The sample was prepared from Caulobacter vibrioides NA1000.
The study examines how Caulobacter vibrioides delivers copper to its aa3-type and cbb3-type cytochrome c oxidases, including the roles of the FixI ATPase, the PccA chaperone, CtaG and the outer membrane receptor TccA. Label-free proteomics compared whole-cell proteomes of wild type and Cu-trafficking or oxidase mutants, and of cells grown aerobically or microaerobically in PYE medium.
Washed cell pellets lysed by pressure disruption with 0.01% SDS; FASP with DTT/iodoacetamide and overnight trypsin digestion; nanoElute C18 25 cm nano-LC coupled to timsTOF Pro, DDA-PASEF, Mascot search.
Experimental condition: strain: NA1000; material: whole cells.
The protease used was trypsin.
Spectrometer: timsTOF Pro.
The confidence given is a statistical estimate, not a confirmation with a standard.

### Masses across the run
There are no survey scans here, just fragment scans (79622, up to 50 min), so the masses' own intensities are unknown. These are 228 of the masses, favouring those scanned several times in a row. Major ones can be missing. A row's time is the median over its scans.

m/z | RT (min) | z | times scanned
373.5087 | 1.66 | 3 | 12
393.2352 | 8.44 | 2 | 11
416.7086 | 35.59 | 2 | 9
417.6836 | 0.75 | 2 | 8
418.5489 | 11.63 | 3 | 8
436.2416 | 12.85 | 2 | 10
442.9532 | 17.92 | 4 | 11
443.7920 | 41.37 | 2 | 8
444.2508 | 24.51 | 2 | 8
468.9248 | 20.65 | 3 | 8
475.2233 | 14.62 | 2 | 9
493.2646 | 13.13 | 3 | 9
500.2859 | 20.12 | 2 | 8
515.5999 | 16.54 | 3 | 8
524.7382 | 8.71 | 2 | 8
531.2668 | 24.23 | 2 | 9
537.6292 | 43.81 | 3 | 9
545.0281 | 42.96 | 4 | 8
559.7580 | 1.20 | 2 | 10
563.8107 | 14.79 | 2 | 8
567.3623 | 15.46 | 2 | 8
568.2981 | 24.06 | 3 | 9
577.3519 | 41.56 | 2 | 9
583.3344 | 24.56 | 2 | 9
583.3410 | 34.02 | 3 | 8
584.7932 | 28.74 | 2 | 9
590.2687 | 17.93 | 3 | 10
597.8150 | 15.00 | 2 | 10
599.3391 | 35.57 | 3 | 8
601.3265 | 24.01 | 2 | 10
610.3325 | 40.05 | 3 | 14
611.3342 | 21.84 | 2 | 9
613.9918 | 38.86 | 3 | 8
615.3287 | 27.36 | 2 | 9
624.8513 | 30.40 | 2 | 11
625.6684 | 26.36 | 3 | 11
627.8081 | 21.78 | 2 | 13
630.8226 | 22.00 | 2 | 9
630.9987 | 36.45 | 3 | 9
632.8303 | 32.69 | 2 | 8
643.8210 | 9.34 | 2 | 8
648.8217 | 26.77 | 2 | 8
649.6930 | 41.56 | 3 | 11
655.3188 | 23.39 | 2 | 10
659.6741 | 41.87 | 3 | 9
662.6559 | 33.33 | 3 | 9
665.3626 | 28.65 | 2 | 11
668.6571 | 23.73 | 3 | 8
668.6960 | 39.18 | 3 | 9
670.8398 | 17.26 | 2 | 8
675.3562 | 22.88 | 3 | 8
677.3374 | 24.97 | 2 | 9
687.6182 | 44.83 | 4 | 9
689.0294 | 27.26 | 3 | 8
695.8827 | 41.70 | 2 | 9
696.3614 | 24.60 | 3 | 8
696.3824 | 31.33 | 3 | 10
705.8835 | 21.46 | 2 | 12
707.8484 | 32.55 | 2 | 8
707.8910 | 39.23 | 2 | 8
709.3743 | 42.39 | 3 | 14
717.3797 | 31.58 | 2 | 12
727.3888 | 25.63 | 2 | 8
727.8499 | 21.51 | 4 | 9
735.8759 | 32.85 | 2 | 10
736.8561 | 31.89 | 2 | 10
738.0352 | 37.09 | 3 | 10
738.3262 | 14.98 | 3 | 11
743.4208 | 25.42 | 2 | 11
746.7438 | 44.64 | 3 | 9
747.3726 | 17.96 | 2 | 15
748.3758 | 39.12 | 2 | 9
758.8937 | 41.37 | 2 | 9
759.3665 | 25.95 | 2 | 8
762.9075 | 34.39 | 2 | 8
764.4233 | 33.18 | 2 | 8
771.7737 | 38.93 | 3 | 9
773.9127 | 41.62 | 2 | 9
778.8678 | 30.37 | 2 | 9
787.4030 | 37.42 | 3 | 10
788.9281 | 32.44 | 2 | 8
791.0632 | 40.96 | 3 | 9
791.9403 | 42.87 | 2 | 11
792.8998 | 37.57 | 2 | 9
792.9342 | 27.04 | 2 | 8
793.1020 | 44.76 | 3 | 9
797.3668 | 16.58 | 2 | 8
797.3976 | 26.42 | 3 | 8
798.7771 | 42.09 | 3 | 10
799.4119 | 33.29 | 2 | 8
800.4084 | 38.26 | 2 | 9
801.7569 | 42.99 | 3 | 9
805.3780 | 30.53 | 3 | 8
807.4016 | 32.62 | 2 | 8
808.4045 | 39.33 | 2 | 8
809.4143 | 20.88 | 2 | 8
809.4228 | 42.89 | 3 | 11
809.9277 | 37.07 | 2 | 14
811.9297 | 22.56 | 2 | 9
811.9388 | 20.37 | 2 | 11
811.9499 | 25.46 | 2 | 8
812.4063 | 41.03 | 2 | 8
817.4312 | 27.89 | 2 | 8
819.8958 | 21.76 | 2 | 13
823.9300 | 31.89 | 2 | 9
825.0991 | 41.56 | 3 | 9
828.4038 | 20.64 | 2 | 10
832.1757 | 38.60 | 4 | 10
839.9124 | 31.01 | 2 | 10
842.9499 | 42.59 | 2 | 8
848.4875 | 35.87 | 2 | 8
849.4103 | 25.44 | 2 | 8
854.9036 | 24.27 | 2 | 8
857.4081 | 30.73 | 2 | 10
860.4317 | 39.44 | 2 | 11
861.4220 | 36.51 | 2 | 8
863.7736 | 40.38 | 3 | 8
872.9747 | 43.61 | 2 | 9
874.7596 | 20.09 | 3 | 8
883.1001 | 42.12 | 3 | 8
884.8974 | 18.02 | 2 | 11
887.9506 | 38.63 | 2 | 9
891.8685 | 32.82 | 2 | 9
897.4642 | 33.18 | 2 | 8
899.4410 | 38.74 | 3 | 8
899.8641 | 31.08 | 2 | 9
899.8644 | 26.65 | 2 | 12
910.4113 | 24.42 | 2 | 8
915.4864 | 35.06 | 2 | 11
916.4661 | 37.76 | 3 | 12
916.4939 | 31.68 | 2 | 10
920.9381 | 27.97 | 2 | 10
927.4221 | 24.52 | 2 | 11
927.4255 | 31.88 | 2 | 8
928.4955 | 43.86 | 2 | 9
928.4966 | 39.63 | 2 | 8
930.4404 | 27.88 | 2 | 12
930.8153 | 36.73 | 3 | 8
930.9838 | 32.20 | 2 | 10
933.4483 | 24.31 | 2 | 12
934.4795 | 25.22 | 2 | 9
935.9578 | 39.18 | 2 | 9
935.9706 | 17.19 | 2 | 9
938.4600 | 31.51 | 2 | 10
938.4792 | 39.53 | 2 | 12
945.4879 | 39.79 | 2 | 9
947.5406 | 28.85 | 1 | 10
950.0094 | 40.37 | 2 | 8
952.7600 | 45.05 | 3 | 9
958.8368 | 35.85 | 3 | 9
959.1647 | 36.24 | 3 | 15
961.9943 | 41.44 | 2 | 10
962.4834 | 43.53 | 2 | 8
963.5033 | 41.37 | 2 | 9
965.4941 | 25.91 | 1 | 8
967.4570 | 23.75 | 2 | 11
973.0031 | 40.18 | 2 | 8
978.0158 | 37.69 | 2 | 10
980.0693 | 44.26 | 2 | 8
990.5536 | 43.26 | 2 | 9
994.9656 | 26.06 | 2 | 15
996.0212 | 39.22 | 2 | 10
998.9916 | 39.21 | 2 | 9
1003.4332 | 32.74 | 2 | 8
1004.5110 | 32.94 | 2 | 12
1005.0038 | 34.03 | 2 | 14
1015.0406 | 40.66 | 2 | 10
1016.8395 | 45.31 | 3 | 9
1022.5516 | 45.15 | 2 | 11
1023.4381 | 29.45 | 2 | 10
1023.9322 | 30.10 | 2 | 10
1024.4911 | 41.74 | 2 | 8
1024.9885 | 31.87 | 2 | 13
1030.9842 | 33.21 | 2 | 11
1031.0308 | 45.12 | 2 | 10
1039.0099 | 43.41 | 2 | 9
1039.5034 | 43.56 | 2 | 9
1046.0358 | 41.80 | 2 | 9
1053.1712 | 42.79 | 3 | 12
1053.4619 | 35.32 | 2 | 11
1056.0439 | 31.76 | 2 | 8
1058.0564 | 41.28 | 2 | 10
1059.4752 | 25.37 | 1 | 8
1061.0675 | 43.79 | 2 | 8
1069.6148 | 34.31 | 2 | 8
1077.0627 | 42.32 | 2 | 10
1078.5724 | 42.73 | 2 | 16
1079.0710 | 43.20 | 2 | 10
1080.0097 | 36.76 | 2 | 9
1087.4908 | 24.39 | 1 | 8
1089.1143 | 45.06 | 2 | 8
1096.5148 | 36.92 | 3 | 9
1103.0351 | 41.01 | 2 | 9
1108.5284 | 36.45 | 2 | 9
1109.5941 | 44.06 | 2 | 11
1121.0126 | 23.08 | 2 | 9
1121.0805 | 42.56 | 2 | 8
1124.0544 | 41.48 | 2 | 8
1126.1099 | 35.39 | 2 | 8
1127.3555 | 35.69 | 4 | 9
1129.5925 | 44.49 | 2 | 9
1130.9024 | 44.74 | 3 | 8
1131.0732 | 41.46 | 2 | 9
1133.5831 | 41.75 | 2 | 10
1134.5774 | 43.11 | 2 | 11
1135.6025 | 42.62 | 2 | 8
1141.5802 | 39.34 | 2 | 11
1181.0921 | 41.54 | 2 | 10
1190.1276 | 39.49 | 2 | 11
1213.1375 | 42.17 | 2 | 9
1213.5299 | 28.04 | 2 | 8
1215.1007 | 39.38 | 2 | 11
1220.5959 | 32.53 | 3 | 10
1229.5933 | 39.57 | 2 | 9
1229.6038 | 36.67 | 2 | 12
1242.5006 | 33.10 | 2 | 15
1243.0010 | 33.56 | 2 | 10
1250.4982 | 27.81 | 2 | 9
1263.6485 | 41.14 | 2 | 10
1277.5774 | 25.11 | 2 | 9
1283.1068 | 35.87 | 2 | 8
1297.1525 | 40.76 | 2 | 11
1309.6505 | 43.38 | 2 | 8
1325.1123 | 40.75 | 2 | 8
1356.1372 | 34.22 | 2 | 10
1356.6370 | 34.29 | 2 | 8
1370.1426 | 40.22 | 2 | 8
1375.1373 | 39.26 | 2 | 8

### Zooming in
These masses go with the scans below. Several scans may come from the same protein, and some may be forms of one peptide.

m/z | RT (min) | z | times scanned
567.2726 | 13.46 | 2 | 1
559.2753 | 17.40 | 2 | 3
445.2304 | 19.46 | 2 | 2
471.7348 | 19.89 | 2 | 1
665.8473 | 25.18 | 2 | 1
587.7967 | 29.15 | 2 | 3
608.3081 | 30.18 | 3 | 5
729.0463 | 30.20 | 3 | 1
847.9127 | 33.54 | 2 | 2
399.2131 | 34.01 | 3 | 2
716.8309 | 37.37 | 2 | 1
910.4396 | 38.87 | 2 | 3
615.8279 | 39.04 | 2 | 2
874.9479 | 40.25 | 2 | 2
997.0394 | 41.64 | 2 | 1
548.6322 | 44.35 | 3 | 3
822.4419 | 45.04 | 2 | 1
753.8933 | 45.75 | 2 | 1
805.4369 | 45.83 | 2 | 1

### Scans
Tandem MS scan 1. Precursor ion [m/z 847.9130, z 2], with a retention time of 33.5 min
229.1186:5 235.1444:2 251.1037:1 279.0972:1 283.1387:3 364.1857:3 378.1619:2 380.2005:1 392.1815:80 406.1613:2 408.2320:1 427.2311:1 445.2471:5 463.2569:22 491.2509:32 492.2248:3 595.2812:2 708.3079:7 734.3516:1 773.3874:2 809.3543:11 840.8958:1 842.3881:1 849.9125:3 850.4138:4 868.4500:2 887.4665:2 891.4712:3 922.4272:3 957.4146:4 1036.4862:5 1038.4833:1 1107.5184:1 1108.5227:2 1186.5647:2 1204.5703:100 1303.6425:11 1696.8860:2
Annotated peaks: [(492.2248, "y4"), (708.3079, "y6"), (809.3543, "y7"), (922.4272, "y8"), (1036.4862, "y9"), (1107.5184, "y10"), (1204.5703, "y11"), (1303.6425, "y12"), (229.1186, "b2"), (392.1815, "b3"), (491.2509, "b4"), (773.3874, "b7"), (868.4500, "b8-H2O"), (1186.5647, "b11-NH3"), (364.1857, "a3"), (463.2569, "a4"), (251.1037, "internal-DY-CO"), (279.0972, "internal-DY"), (283.1387, "internal-PAN"), (1108.5227, "y10 isotope")]
Ranking:
* LDYVPANITSEEDTK (confident)
From: Glucose-6-phosphate 1-dehydrogenase (zwf, A0A0H3C940)

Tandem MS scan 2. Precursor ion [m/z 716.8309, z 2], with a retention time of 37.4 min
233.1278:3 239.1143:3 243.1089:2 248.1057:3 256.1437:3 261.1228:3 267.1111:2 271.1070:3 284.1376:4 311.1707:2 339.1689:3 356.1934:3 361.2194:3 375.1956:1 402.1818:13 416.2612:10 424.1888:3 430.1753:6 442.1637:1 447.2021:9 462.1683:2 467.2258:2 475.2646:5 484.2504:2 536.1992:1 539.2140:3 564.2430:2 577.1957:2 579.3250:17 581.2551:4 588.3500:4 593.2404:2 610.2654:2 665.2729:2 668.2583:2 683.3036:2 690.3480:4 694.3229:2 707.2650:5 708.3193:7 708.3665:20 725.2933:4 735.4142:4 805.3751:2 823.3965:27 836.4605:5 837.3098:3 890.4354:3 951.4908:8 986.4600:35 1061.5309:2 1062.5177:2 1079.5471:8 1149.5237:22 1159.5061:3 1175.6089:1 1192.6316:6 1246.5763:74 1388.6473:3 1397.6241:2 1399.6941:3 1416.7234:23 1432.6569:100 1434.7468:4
Annotated peaks: [(416.2612, "y4"), (579.3250, "y5"), (708.3665, "y6"), (823.3965, "y7"), (986.4600, "y8"), (1149.5237, "y9"), (1246.5763, "y10"), (284.1376, "b2"), (447.2021, "b3"), (610.2654, "b4"), (725.2933, "b5"), (805.3751, "y7-H2O"), (256.1437, "a2"), (708.3193, "prec-NH3++"), (1432.6569, "prec"), (233.1278, "internal-PY-CO"), (261.1228, "internal-PY"), (424.1888, "internal-PYY"), (442.1637, "internal-YYD"), (539.2140, "internal-PYYD"), (668.2583, "internal-PYYDE")]
Ranking:
* WPYYDEYGALR (confident)
From: Glucose-6-phosphate 1-dehydrogenase (zwf, A0A0H3C940)

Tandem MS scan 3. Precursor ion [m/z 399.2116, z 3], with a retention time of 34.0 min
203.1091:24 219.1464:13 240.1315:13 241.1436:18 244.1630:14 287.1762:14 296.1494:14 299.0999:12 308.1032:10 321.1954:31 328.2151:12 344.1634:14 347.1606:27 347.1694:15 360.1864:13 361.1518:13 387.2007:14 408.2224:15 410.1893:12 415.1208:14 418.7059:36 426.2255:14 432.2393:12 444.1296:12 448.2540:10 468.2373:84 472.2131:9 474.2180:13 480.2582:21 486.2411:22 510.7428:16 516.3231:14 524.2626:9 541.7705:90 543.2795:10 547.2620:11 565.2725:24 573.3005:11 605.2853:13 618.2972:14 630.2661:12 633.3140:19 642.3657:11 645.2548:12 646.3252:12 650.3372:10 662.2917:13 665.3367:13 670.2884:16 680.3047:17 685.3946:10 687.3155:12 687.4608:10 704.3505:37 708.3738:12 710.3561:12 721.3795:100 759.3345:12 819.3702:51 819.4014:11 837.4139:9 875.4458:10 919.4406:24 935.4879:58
Annotated peaks: [(347.1694, "y3"), (650.3372, "y5"), (721.3795, "y6"), (418.7059, "y7++"), (935.4879, "y8"), (468.2373, "y8++"), (541.7705, "y9++"), (486.2411, "y4-NH3"), (633.3140, "y5-NH3"), (704.3505, "y6-NH3"), (819.3702, "y7-NH3"), (410.1893, "y7-NH3++"), (432.2393, "internal-AFRG")]
Ranking:
* LFVDAFRGDR (confident)
From: Glucose-6-phosphate 1-dehydrogenase (zwf, A0A0H3C940)

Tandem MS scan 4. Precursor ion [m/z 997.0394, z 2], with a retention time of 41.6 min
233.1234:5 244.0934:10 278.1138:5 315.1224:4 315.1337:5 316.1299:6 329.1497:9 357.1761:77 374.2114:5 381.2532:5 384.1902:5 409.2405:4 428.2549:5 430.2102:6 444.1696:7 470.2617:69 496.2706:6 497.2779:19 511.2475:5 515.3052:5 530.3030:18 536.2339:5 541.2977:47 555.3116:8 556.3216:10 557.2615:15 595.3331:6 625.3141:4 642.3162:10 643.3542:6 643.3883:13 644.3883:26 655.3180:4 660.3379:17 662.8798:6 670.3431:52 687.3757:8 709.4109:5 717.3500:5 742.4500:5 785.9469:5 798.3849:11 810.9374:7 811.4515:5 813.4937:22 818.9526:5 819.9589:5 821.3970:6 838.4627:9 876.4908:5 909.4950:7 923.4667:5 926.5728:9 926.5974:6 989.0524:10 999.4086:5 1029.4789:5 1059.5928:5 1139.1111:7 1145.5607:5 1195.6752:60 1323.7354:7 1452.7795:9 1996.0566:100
Annotated peaks: [(374.2114, "y3"), (530.3030, "y5"), (643.3883, "y6"), (742.4500, "y7"), (813.4937, "y8"), (926.5728, "y9"), (1195.6752, "y12"), (1323.7354, "y13"), (1452.7795, "y14"), (818.9526, "y16++"), (244.0934, "b2"), (357.1761, "b3"), (470.2617, "b4"), (541.2977, "b5"), (670.3431, "b6")]
Ranking:
* DQILAEQPGDLAVLGVQAR (confident)
From: Putative DNA-binding domain-containing protein (CCNA_02999, A0A0H3CBZ9)

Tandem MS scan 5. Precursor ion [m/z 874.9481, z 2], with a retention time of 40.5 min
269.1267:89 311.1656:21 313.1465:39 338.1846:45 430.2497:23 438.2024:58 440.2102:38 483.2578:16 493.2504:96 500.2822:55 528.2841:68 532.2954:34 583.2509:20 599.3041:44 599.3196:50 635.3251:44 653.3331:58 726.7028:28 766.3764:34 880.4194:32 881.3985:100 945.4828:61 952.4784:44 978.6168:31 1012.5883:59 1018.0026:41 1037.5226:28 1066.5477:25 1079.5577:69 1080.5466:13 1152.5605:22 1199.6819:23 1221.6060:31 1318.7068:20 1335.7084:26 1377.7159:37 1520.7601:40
Annotated peaks: [(766.3764, "y6"), (881.3985, "y7"), (1079.5577, "y9"), (1221.6060, "y11"), (528.2841, "b6"), (599.3196, "b7"), (269.1267, "b3-H2O"), (653.3331, "b8-NH3"), (500.2822, "a6")]
Ranking:
* ATNAAVAAVVDESQ[+0.9840]VFR (likely)
From: Glucose-6-phosphate 1-dehydrogenase (zwf, A0A0H3C940), if the peptide is right

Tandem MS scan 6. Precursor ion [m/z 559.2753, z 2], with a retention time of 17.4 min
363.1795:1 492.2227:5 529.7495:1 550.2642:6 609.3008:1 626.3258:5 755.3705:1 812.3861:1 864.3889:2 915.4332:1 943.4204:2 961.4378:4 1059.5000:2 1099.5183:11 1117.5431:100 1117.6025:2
Annotated peaks: [(363.1795, "y3"), (492.2227, "y4"), (864.3889, "y8"), (961.4378, "y9"), (626.3258, "b6"), (755.3705, "b7"), (812.3861, "b8"), (943.4204, "b9"), (609.3008, "b6-NH3"), (915.4332, "a9"), (550.2642, "prec-H2O++"), (1117.5431, "prec")]
Ranking:
* RPGLSDEGMR (confident)
From: Glucose-6-phosphate 1-dehydrogenase (zwf, A0A0H3C940)

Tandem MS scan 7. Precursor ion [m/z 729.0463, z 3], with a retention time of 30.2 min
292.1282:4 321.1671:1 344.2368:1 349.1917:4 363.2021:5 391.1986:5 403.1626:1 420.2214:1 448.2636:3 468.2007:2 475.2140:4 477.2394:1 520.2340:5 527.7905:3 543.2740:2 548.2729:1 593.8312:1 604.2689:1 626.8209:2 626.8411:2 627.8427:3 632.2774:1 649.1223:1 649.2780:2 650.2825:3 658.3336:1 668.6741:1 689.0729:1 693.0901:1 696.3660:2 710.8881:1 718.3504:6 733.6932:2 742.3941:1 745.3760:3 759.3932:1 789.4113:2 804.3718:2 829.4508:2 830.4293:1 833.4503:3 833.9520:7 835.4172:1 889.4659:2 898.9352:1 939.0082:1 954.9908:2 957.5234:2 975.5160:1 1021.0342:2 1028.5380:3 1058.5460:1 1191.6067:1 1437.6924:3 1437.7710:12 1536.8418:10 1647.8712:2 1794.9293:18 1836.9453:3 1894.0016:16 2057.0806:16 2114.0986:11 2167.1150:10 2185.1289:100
Annotated peaks: [(349.1917, "y3"), (448.2636, "y4"), (696.3660, "y6"), (527.7905, "y9++"), (626.8411, "y11++"), (1437.7710, "y13"), (1536.8418, "y14"), (833.4503, "y15++"), (1794.9293, "y16"), (1894.0016, "y17"), (2057.0806, "y18"), (2114.0986, "y19"), (292.1282, "b3"), (391.1986, "b4"), (520.2340, "b5"), (649.2780, "b6"), (745.3760, "b14++"), (1836.9453, "b17"), (710.8881, "y13-NH3++"), (1647.8712, "y15-H2O"), (889.4659, "y16-NH3++"), (939.0082, "y17-NH3++"), (363.2021, "a4"), (2185.1289, "prec")]
Ranking:
* AGYVEEVGKPTKTETFVAMK (confident)
From: Glucose-6-phosphate 1-dehydrogenase (zwf, A0A0H3C940)

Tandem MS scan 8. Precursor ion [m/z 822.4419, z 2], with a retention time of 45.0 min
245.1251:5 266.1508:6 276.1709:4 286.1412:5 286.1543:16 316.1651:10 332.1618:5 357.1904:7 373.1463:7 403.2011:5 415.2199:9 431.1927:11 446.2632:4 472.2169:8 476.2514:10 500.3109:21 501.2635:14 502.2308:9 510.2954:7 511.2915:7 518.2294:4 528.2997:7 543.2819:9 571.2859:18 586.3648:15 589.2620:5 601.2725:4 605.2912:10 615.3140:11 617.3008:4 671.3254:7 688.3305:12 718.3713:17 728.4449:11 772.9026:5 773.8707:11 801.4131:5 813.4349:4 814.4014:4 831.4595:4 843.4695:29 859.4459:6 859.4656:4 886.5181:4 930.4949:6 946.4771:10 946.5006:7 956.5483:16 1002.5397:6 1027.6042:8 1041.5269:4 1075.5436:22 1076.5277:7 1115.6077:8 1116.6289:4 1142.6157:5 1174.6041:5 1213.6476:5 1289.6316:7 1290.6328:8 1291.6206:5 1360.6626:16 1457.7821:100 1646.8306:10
Annotated peaks: [(586.3648, "y5"), (728.4449, "y7"), (843.4695, "y8"), (956.5483, "y9"), (1027.6042, "y10"), (1142.6157, "y11"), (1213.6476, "y12"), (1457.7821, "y14"), (772.9026, "y15++"), (617.3008, "b6"), (688.3305, "b7"), (801.4131, "b8"), (286.1543, "y2-NH3"), (266.1508, "b3-H2O"), (813.4349, "prec-H2O++"), (316.1651, "internal-PFA"), (332.1618, "internal-SPF"), (431.1927, "internal-PFAD"), (502.2308, "internal-PFADA"), (615.3140, "internal-PFADAI")]
Ranking:
* VSPFADAIDAAGLLQR (confident)
From: Biotin synthesis protein bioC (bioC, A0A0H3C6I4)
Likely also present: VWADVEDLLEAETR (2+), giving b3 357.1904, b4 472.2169, b5 571.2859, y5 605.2912, y6 718.3713, y7 831.4595, b9 1041.5269, y12 1360.6626

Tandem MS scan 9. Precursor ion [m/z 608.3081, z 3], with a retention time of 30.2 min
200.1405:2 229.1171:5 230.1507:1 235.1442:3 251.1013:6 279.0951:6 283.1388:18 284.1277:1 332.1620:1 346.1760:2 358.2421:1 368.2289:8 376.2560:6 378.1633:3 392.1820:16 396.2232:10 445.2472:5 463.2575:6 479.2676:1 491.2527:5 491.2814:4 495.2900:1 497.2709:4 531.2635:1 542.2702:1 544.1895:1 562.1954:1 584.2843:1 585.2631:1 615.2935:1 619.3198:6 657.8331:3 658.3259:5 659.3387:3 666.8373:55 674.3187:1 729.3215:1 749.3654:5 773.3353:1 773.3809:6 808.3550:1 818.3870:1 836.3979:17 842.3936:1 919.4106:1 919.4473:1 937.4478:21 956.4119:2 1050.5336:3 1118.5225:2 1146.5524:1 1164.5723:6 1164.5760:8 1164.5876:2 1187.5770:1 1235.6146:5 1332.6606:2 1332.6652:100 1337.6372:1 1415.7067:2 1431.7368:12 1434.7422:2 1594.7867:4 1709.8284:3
Against scan 1, the neutral mass is about 128.09 Da heavier. Shared peaks include that scan's b2, b3, b4 and b7. Shifted by that mass: scan 1's y6 to 836.3979 (y7 here), y7 to 937.4478 (y8 here), y8 to 1050.5336 (y9 here), y9 to 1164.5760 (y10 here), y10 to 1235.6146 (y11 here).
Annotated peaks: [(376.2560, "y3"), (491.2814, "y4"), (749.3654, "y6"), (836.3979, "y7"), (937.4478, "y8"), (1050.5336, "y9"), (1164.5760, "y10"), (1235.6146, "y11"), (1332.6652, "y12"), (666.8373, "y12++"), (1431.7368, "y13"), (1594.7867, "y14"), (1709.8284, "y15"), (229.1171, "b2"), (392.1820, "b3"), (491.2527, "b4"), (659.3387, "b6"), (773.3809, "b7"), (358.2421, "y3-H2O"), (818.3870, "y7-H2O"), (919.4473, "y8-H2O"), (1146.5524, "y10-H2O"), (657.8331, "y12-H2O++"), (658.3259, "y12-NH3++"), (463.2575, "a4"), (230.1507, "internal-TK"), (283.1388, "internal-PAN"), (378.1633, "internal-DYV"), (396.2232, "internal-PANI"), (497.2709, "internal-PANIT")]
Ranking:
* LDYVPANITSEEDTKK (confident)
From: Glucose-6-phosphate 1-dehydrogenase (zwf, A0A0H3C940)

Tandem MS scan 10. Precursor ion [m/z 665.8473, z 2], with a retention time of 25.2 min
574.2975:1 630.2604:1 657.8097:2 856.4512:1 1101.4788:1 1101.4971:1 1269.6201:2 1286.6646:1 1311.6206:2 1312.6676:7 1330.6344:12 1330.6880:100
Annotated peaks: [(856.4512, "b8"), (1330.6880, "prec")]
Ranking:
* RATVEEAVWNR (possible)
From: Glucose-6-phosphate 1-dehydrogenase (zwf, A0A0H3C940), if the peptide is right

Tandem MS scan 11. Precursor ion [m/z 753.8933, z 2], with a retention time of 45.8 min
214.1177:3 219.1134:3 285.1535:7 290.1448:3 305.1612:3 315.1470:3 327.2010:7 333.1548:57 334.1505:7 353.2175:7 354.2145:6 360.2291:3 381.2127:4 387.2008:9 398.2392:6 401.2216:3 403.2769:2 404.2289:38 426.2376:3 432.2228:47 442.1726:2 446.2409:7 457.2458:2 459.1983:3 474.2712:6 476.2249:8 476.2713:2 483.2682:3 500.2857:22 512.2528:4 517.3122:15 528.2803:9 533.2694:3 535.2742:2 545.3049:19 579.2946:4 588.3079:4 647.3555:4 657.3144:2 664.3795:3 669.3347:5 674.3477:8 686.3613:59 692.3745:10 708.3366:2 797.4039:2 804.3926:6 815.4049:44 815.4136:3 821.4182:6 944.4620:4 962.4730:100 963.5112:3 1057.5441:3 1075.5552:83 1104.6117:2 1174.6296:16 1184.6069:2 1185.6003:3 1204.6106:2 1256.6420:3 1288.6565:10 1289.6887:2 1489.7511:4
Annotated peaks: [(290.1448, "y2"), (476.2249, "y3"), (686.3613, "y5"), (815.4049, "y6"), (962.4730, "y7"), (1075.5552, "y8"), (1174.6296, "y9"), (1288.6565, "y10"), (219.1134, "b2"), (333.1548, "b3"), (432.2228, "b4"), (545.3049, "b5"), (692.3745, "b6"), (821.4182, "b7"), (459.1983, "y3-NH3"), (669.3347, "y5-NH3"), (944.4620, "y7-H2O"), (1057.5441, "y8-H2O"), (315.1470, "b3-H2O"), (528.2803, "b5-NH3"), (804.3926, "b7-NH3"), (305.1612, "a3"), (404.2289, "a4"), (517.3122, "a5"), (664.3795, "a6"), (214.1177, "internal-NV"), (285.1535, "internal-ANV"), (327.2010, "internal-NVL"), (360.2291, "internal-VLF"), (398.2392, "internal-ANVL"), (474.2712, "internal-NVLF"), (512.2528, "internal-PLWD")]
Ranking:
* FANVLFEPLWDR (confident)
From: Glucose-6-phosphate 1-dehydrogenase (zwf, A0A0H3C940)

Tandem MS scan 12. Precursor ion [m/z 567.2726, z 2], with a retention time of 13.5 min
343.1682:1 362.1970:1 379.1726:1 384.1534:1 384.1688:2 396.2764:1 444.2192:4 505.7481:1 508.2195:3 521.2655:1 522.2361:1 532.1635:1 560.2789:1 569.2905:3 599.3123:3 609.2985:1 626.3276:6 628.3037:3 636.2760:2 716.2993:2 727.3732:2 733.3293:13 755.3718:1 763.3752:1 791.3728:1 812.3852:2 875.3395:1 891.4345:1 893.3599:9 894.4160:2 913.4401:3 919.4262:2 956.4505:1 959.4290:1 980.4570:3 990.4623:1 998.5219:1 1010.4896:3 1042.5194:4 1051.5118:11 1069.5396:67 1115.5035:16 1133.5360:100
Against scan 6, this peptide measures about 15.99 Da heavier. Shared peaks include scan 6's b6, b7 and b8. Shifted by that mass: scan 6's b9 to 959.4290, y3 to 379.1726, y4 to 508.2195.
Annotated peaks: [(379.1726, "y3"), (508.2195, "y4"), (626.3276, "b6"), (755.3718, "b7"), (812.3852, "b8"), (959.4290, "b9"), (444.2192, "y4-CH4SO"), (913.4401, "y9-CH4SO"), (609.2985, "b6-NH3"), (727.3732, "a7"), (1133.5360, "prec")]
Ranking:
* RPGLSDEGM[+15.9949]R (probable)
From: Glucose-6-phosphate 1-dehydrogenase (zwf, A0A0H3C940)
Likely also present: QIC[+57.0215]PNC[+57.0215]QSK (2+), giving y4 522.2361, y5 636.2760, y6 733.3293, y7 893.3599

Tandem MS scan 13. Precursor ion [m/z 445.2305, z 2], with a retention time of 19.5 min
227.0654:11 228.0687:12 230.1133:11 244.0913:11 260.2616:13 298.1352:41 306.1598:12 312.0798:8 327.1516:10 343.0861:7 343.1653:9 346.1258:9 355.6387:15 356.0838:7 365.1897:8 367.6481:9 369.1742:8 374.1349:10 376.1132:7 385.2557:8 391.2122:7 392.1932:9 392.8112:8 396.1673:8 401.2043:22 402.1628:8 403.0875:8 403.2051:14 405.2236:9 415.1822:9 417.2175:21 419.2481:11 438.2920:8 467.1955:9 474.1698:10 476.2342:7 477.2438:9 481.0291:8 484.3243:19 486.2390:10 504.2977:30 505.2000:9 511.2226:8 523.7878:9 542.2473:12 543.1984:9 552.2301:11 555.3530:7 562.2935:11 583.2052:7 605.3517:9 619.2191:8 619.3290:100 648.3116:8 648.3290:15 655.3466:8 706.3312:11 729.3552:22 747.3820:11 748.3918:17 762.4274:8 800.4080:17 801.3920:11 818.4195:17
Annotated peaks: [(306.1598, "y2"), (405.2236, "y3"), (504.2977, "y4"), (619.3290, "y5"), (747.3820, "y6"), (818.4195, "y7"), (365.1897, "y6-H2O++"), (800.4080, "y7-H2O"), (801.3920, "y7-NH3"), (401.2043, "y7-NH3++")]
Ranking:
* AAQDVVMR (confident)
From: Biotin synthesis protein bioC (bioC, A0A0H3C6I4)

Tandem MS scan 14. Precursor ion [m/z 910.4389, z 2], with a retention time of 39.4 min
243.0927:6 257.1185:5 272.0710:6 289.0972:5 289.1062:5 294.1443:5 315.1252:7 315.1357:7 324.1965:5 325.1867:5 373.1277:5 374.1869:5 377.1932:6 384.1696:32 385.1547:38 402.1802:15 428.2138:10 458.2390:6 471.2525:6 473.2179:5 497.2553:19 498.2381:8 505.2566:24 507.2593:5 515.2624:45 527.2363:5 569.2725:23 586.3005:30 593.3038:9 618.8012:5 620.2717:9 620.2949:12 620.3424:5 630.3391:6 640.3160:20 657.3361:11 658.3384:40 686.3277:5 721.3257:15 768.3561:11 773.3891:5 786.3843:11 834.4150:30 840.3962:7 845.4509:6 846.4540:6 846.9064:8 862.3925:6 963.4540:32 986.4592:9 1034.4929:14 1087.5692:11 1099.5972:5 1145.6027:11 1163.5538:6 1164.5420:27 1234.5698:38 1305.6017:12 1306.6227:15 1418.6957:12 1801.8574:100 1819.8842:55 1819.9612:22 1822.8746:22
Annotated peaks: [(377.1932, "y3"), (505.2566, "y5"), (620.2717, "y6"), (721.3257, "y7"), (834.4150, "y8"), (963.4540, "y9"), (1034.4929, "y10"), (1163.5538, "y11"), (1234.5698, "y12"), (1305.6017, "y13"), (1418.6957, "y14"), (289.0972, "b2"), (402.1802, "b3"), (515.2624, "b4"), (586.3005, "b5"), (657.3361, "b6"), (786.3843, "b7"), (986.4592, "b9"), (473.2179, "y9-H2O++"), (272.0710, "b2-NH3"), (384.1696, "b3-H2O"), (385.1547, "b3-NH3"), (497.2553, "b4-H2O"), (498.2381, "b4-NH3"), (569.2725, "b5-NH3"), (640.3160, "b6-NH3"), (768.3561, "b7-H2O"), (840.3962, "b8-NH3"), (374.1869, "a3"), (458.2390, "internal-C[+57.0215]LLA")]
Ranking:
* QC[+57.0215]LLAAEAELTDGAAMR (confident)
From: Biotin synthesis protein bioC (bioC, A0A0H3C6I4)
Likely also present: GEQITFGELAEVNGTVR (2+), giving b4 428.2138, y8 845.4509, b8 862.3925, y10 1087.5692

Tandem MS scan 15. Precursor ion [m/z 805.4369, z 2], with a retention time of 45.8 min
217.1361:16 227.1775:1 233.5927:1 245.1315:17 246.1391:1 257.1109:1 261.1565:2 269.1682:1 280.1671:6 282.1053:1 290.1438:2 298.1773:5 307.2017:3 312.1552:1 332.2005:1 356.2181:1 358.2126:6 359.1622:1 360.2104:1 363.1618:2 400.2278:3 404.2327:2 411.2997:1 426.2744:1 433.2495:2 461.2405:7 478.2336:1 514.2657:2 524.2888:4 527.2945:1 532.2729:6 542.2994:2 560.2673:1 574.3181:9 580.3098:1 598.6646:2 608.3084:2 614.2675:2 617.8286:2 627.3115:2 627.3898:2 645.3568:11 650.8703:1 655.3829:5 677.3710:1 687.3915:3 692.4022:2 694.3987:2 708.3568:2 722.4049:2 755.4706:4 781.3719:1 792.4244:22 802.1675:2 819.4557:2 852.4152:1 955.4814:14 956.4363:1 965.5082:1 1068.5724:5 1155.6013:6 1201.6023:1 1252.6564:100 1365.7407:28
Annotated peaks: [(290.1438, "y2"), (532.2729, "y4"), (645.3568, "y5"), (792.4244, "y6"), (955.4814, "y7"), (1068.5724, "y8"), (1155.6013, "y9"), (1252.6564, "y10"), (1365.7407, "y11"), (245.1315, "b2"), (358.2126, "b3"), (542.2994, "b5"), (655.3829, "b6"), (965.5082, "b8"), (514.2657, "y4-H2O"), (617.8286, "y10-H2O++"), (524.2888, "b5-H2O"), (217.1361, "a2"), (627.3898, "a6"), (280.1671, "internal-LPS-H2O"), (298.1773, "internal-LPS"), (356.2181, "internal-LEL"), (461.2405, "internal-PSLY"), (608.3084, "internal-PSLYF")]
Ranking:
* MLLPSLYFLELDR (confident)
From: Glucose-6-phosphate 1-dehydrogenase (zwf, A0A0H3C940)

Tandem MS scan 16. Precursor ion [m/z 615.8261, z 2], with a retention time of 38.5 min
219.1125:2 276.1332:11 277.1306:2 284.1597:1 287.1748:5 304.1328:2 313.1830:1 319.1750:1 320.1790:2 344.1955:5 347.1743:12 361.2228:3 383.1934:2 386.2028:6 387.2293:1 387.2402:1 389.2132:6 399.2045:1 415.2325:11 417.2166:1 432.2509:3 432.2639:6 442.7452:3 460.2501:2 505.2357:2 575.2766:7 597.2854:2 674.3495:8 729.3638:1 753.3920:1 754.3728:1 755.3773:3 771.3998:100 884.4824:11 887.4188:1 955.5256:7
Annotated peaks: [(389.2132, "y3"), (575.2766, "y5"), (674.3495, "y6"), (771.3998, "y7"), (386.2028, "y7++"), (884.4824, "y8"), (442.7452, "y8++"), (955.5256, "y9"), (276.1332, "b3"), (347.1743, "b4"), (460.2501, "b5"), (753.3920, "y7-H2O"), (754.3728, "y7-NH3"), (319.1750, "a4"), (219.1125, "internal-FA"), (383.1934, "internal-PVAD"), (597.2854, "internal-PVADVD")]
Ranking:
* AGFALPVADVDR (confident)
From: Biotin synthesis protein bioC (bioC, A0A0H3C6I4)

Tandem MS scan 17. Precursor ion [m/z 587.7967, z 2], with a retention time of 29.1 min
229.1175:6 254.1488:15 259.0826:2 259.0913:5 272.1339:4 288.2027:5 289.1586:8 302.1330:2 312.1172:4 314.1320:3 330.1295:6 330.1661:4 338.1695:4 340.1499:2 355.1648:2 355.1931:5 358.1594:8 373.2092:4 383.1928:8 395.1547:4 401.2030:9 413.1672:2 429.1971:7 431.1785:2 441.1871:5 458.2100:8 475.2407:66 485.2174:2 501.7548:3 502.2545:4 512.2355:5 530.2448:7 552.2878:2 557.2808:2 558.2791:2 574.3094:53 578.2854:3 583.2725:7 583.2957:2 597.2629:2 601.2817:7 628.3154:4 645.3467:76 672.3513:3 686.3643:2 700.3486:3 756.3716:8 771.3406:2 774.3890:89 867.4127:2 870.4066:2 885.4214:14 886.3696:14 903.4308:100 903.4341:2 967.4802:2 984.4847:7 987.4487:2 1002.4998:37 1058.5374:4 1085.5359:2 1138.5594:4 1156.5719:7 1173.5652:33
Annotated peaks: [(289.1586, "y2"), (475.2407, "y3"), (574.3094, "y4"), (645.3467, "y5"), (774.3890, "y6"), (903.4308, "y7"), (1002.4998, "y8"), (501.7548, "y8++"), (401.2030, "b4"), (530.2448, "b5"), (601.2817, "b6"), (700.3486, "b7"), (272.1339, "y2-NH3"), (458.2100, "y3-NH3"), (557.2808, "y4-NH3"), (628.3154, "y5-NH3"), (756.3716, "y6-H2O"), (885.4214, "y7-H2O"), (984.4847, "y8-H2O"), (1085.5359, "y9-H2O"), (254.1488, "b3-H2O"), (383.1928, "b4-H2O"), (512.2355, "b5-H2O"), (583.2725, "b6-H2O"), (373.2092, "a4"), (672.3513, "a7"), (229.1175, "internal-VE"), (259.0913, "internal-EE"), (312.1172, "internal-EEA-H2O"), (330.1295, "internal-EEA"), (330.1661, "internal-TVE"), (340.1499, "internal-VEE-H2O"), (358.1594, "internal-VEE"), (429.1971, "internal-VEEA")]
Ranking:
* ATVEEAVWNR (confident)
From: Glucose-6-phosphate 1-dehydrogenase (zwf, A0A0H3C940)

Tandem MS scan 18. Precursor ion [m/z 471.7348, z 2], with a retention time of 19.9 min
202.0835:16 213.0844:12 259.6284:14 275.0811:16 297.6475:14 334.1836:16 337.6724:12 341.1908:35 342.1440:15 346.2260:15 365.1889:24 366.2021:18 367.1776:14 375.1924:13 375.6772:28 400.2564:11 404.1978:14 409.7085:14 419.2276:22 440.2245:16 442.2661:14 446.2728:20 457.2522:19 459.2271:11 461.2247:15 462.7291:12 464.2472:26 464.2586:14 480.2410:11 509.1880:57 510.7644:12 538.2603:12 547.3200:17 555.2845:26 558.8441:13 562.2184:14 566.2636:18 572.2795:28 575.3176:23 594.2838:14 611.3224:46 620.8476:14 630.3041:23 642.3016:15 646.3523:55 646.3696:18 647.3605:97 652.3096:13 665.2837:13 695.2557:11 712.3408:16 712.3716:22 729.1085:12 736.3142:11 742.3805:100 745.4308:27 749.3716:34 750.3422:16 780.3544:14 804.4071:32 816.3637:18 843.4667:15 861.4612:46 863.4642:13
Annotated peaks: [(365.1889, "y3"), (464.2586, "y4"), (611.3224, "y5"), (712.3716, "y6"), (400.2564, "y4-CH4SO"), (547.3200, "y5-CH4SO"), (594.2838, "y5-NH3"), (297.6475, "y5-NH3++"), (213.0844, "b2-H2O"), (462.7291, "prec-H2O++")]
Ranking:
* TETFVAM[+15.9949]K (probable)
From: Glucose-6-phosphate 1-dehydrogenase (zwf, A0A0H3C940)

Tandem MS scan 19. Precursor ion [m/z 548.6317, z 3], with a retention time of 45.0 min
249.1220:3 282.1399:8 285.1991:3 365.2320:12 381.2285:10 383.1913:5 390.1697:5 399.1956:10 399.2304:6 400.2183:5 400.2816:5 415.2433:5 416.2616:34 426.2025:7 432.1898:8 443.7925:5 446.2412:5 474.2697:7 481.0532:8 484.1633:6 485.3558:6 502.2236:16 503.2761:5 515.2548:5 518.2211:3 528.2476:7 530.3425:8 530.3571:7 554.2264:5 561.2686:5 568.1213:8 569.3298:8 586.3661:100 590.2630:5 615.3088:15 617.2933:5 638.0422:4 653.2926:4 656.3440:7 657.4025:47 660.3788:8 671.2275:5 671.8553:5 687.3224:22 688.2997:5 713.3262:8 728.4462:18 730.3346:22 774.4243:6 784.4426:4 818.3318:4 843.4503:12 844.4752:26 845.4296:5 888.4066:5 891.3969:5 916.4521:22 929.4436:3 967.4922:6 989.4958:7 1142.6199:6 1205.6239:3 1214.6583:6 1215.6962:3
Same neutral mass as scan 8, at another charge and at about the same time. The peaks in common include scan 8's b6, y5, y7 and y11.
Annotated peaks: [(416.2616, "y3"), (586.3661, "y5"), (657.4025, "y6"), (728.4462, "y7"), (1142.6199, "y11"), (617.2933, "b6"), (916.4521, "b9"), (399.2304, "y3-NH3"), (671.8553, "y13-H2O++")]
Ranking:
* VSPFADAIDAAGLLQR (probable)
From: Biotin synthesis protein bioC (bioC, A0A0H3C6I4)

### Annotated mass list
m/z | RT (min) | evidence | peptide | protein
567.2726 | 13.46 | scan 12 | RPGLSDEGM[+15.9949]R | zwf
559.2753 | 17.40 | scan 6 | RPGLSDEGMR | zwf
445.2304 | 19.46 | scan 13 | AAQDVVMR | bioC
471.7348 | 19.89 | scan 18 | TETFVAM[+15.9949]K | zwf
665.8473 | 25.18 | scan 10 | RATVEEAVWNR (uncertain) | zwf, if the peptide is right
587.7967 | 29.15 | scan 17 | ATVEEAVWNR | zwf
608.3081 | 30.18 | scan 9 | LDYVPANITSEEDTKK | zwf
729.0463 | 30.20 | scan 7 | AGYVEEVGKPTKTETFVAMK | zwf
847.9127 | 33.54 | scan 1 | LDYVPANITSEEDTK | zwf
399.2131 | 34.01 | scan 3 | LFVDAFRGDR | zwf
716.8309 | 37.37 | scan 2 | WPYYDEYGALR | zwf
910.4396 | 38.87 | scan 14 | QC[+57.0215]LLAAEAELTDGAAMR | bioC
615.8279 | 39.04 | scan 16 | AGFALPVADVDR | bioC
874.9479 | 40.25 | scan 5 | ATNAAVAAVVDESQ[+0.9840]VFR (uncertain) | zwf, if the peptide is right
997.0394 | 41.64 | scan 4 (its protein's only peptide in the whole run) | DQILAEQPGDLAVLGVQAR | Putative DNA-binding domain-containing protein (A0A0H3CBZ9) (rests on one peptide)
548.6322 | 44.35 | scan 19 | VSPFADAIDAAGLLQR | bioC
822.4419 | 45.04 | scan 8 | VSPFADAIDAAGLLQR | bioC
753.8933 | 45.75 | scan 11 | FANVLFEPLWDR | zwf
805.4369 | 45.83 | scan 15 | MLLPSLYFLELDR | zwf

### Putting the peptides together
- Scans 1, 2, 3, 6, 7, 9, 11, 12, 15, 17 and 18: 10 peptides of Glucose-6-phosphate 1-dehydrogenase (zwf, A0A0H3C940). These scans cover residues 28-40, 73-82, 87-102, 192-203, 223-233, 299-318, 389-398 and 422-431 of its 487 residues. Scans 5 and 10 may belong here too.
- Scans 8, 13, 14, 16 and 19: 4 peptides of Biotin synthesis protein bioC (bioC, A0A0H3C6I4). These scans cover residues 34-41 and 157-201 of its 303 residues.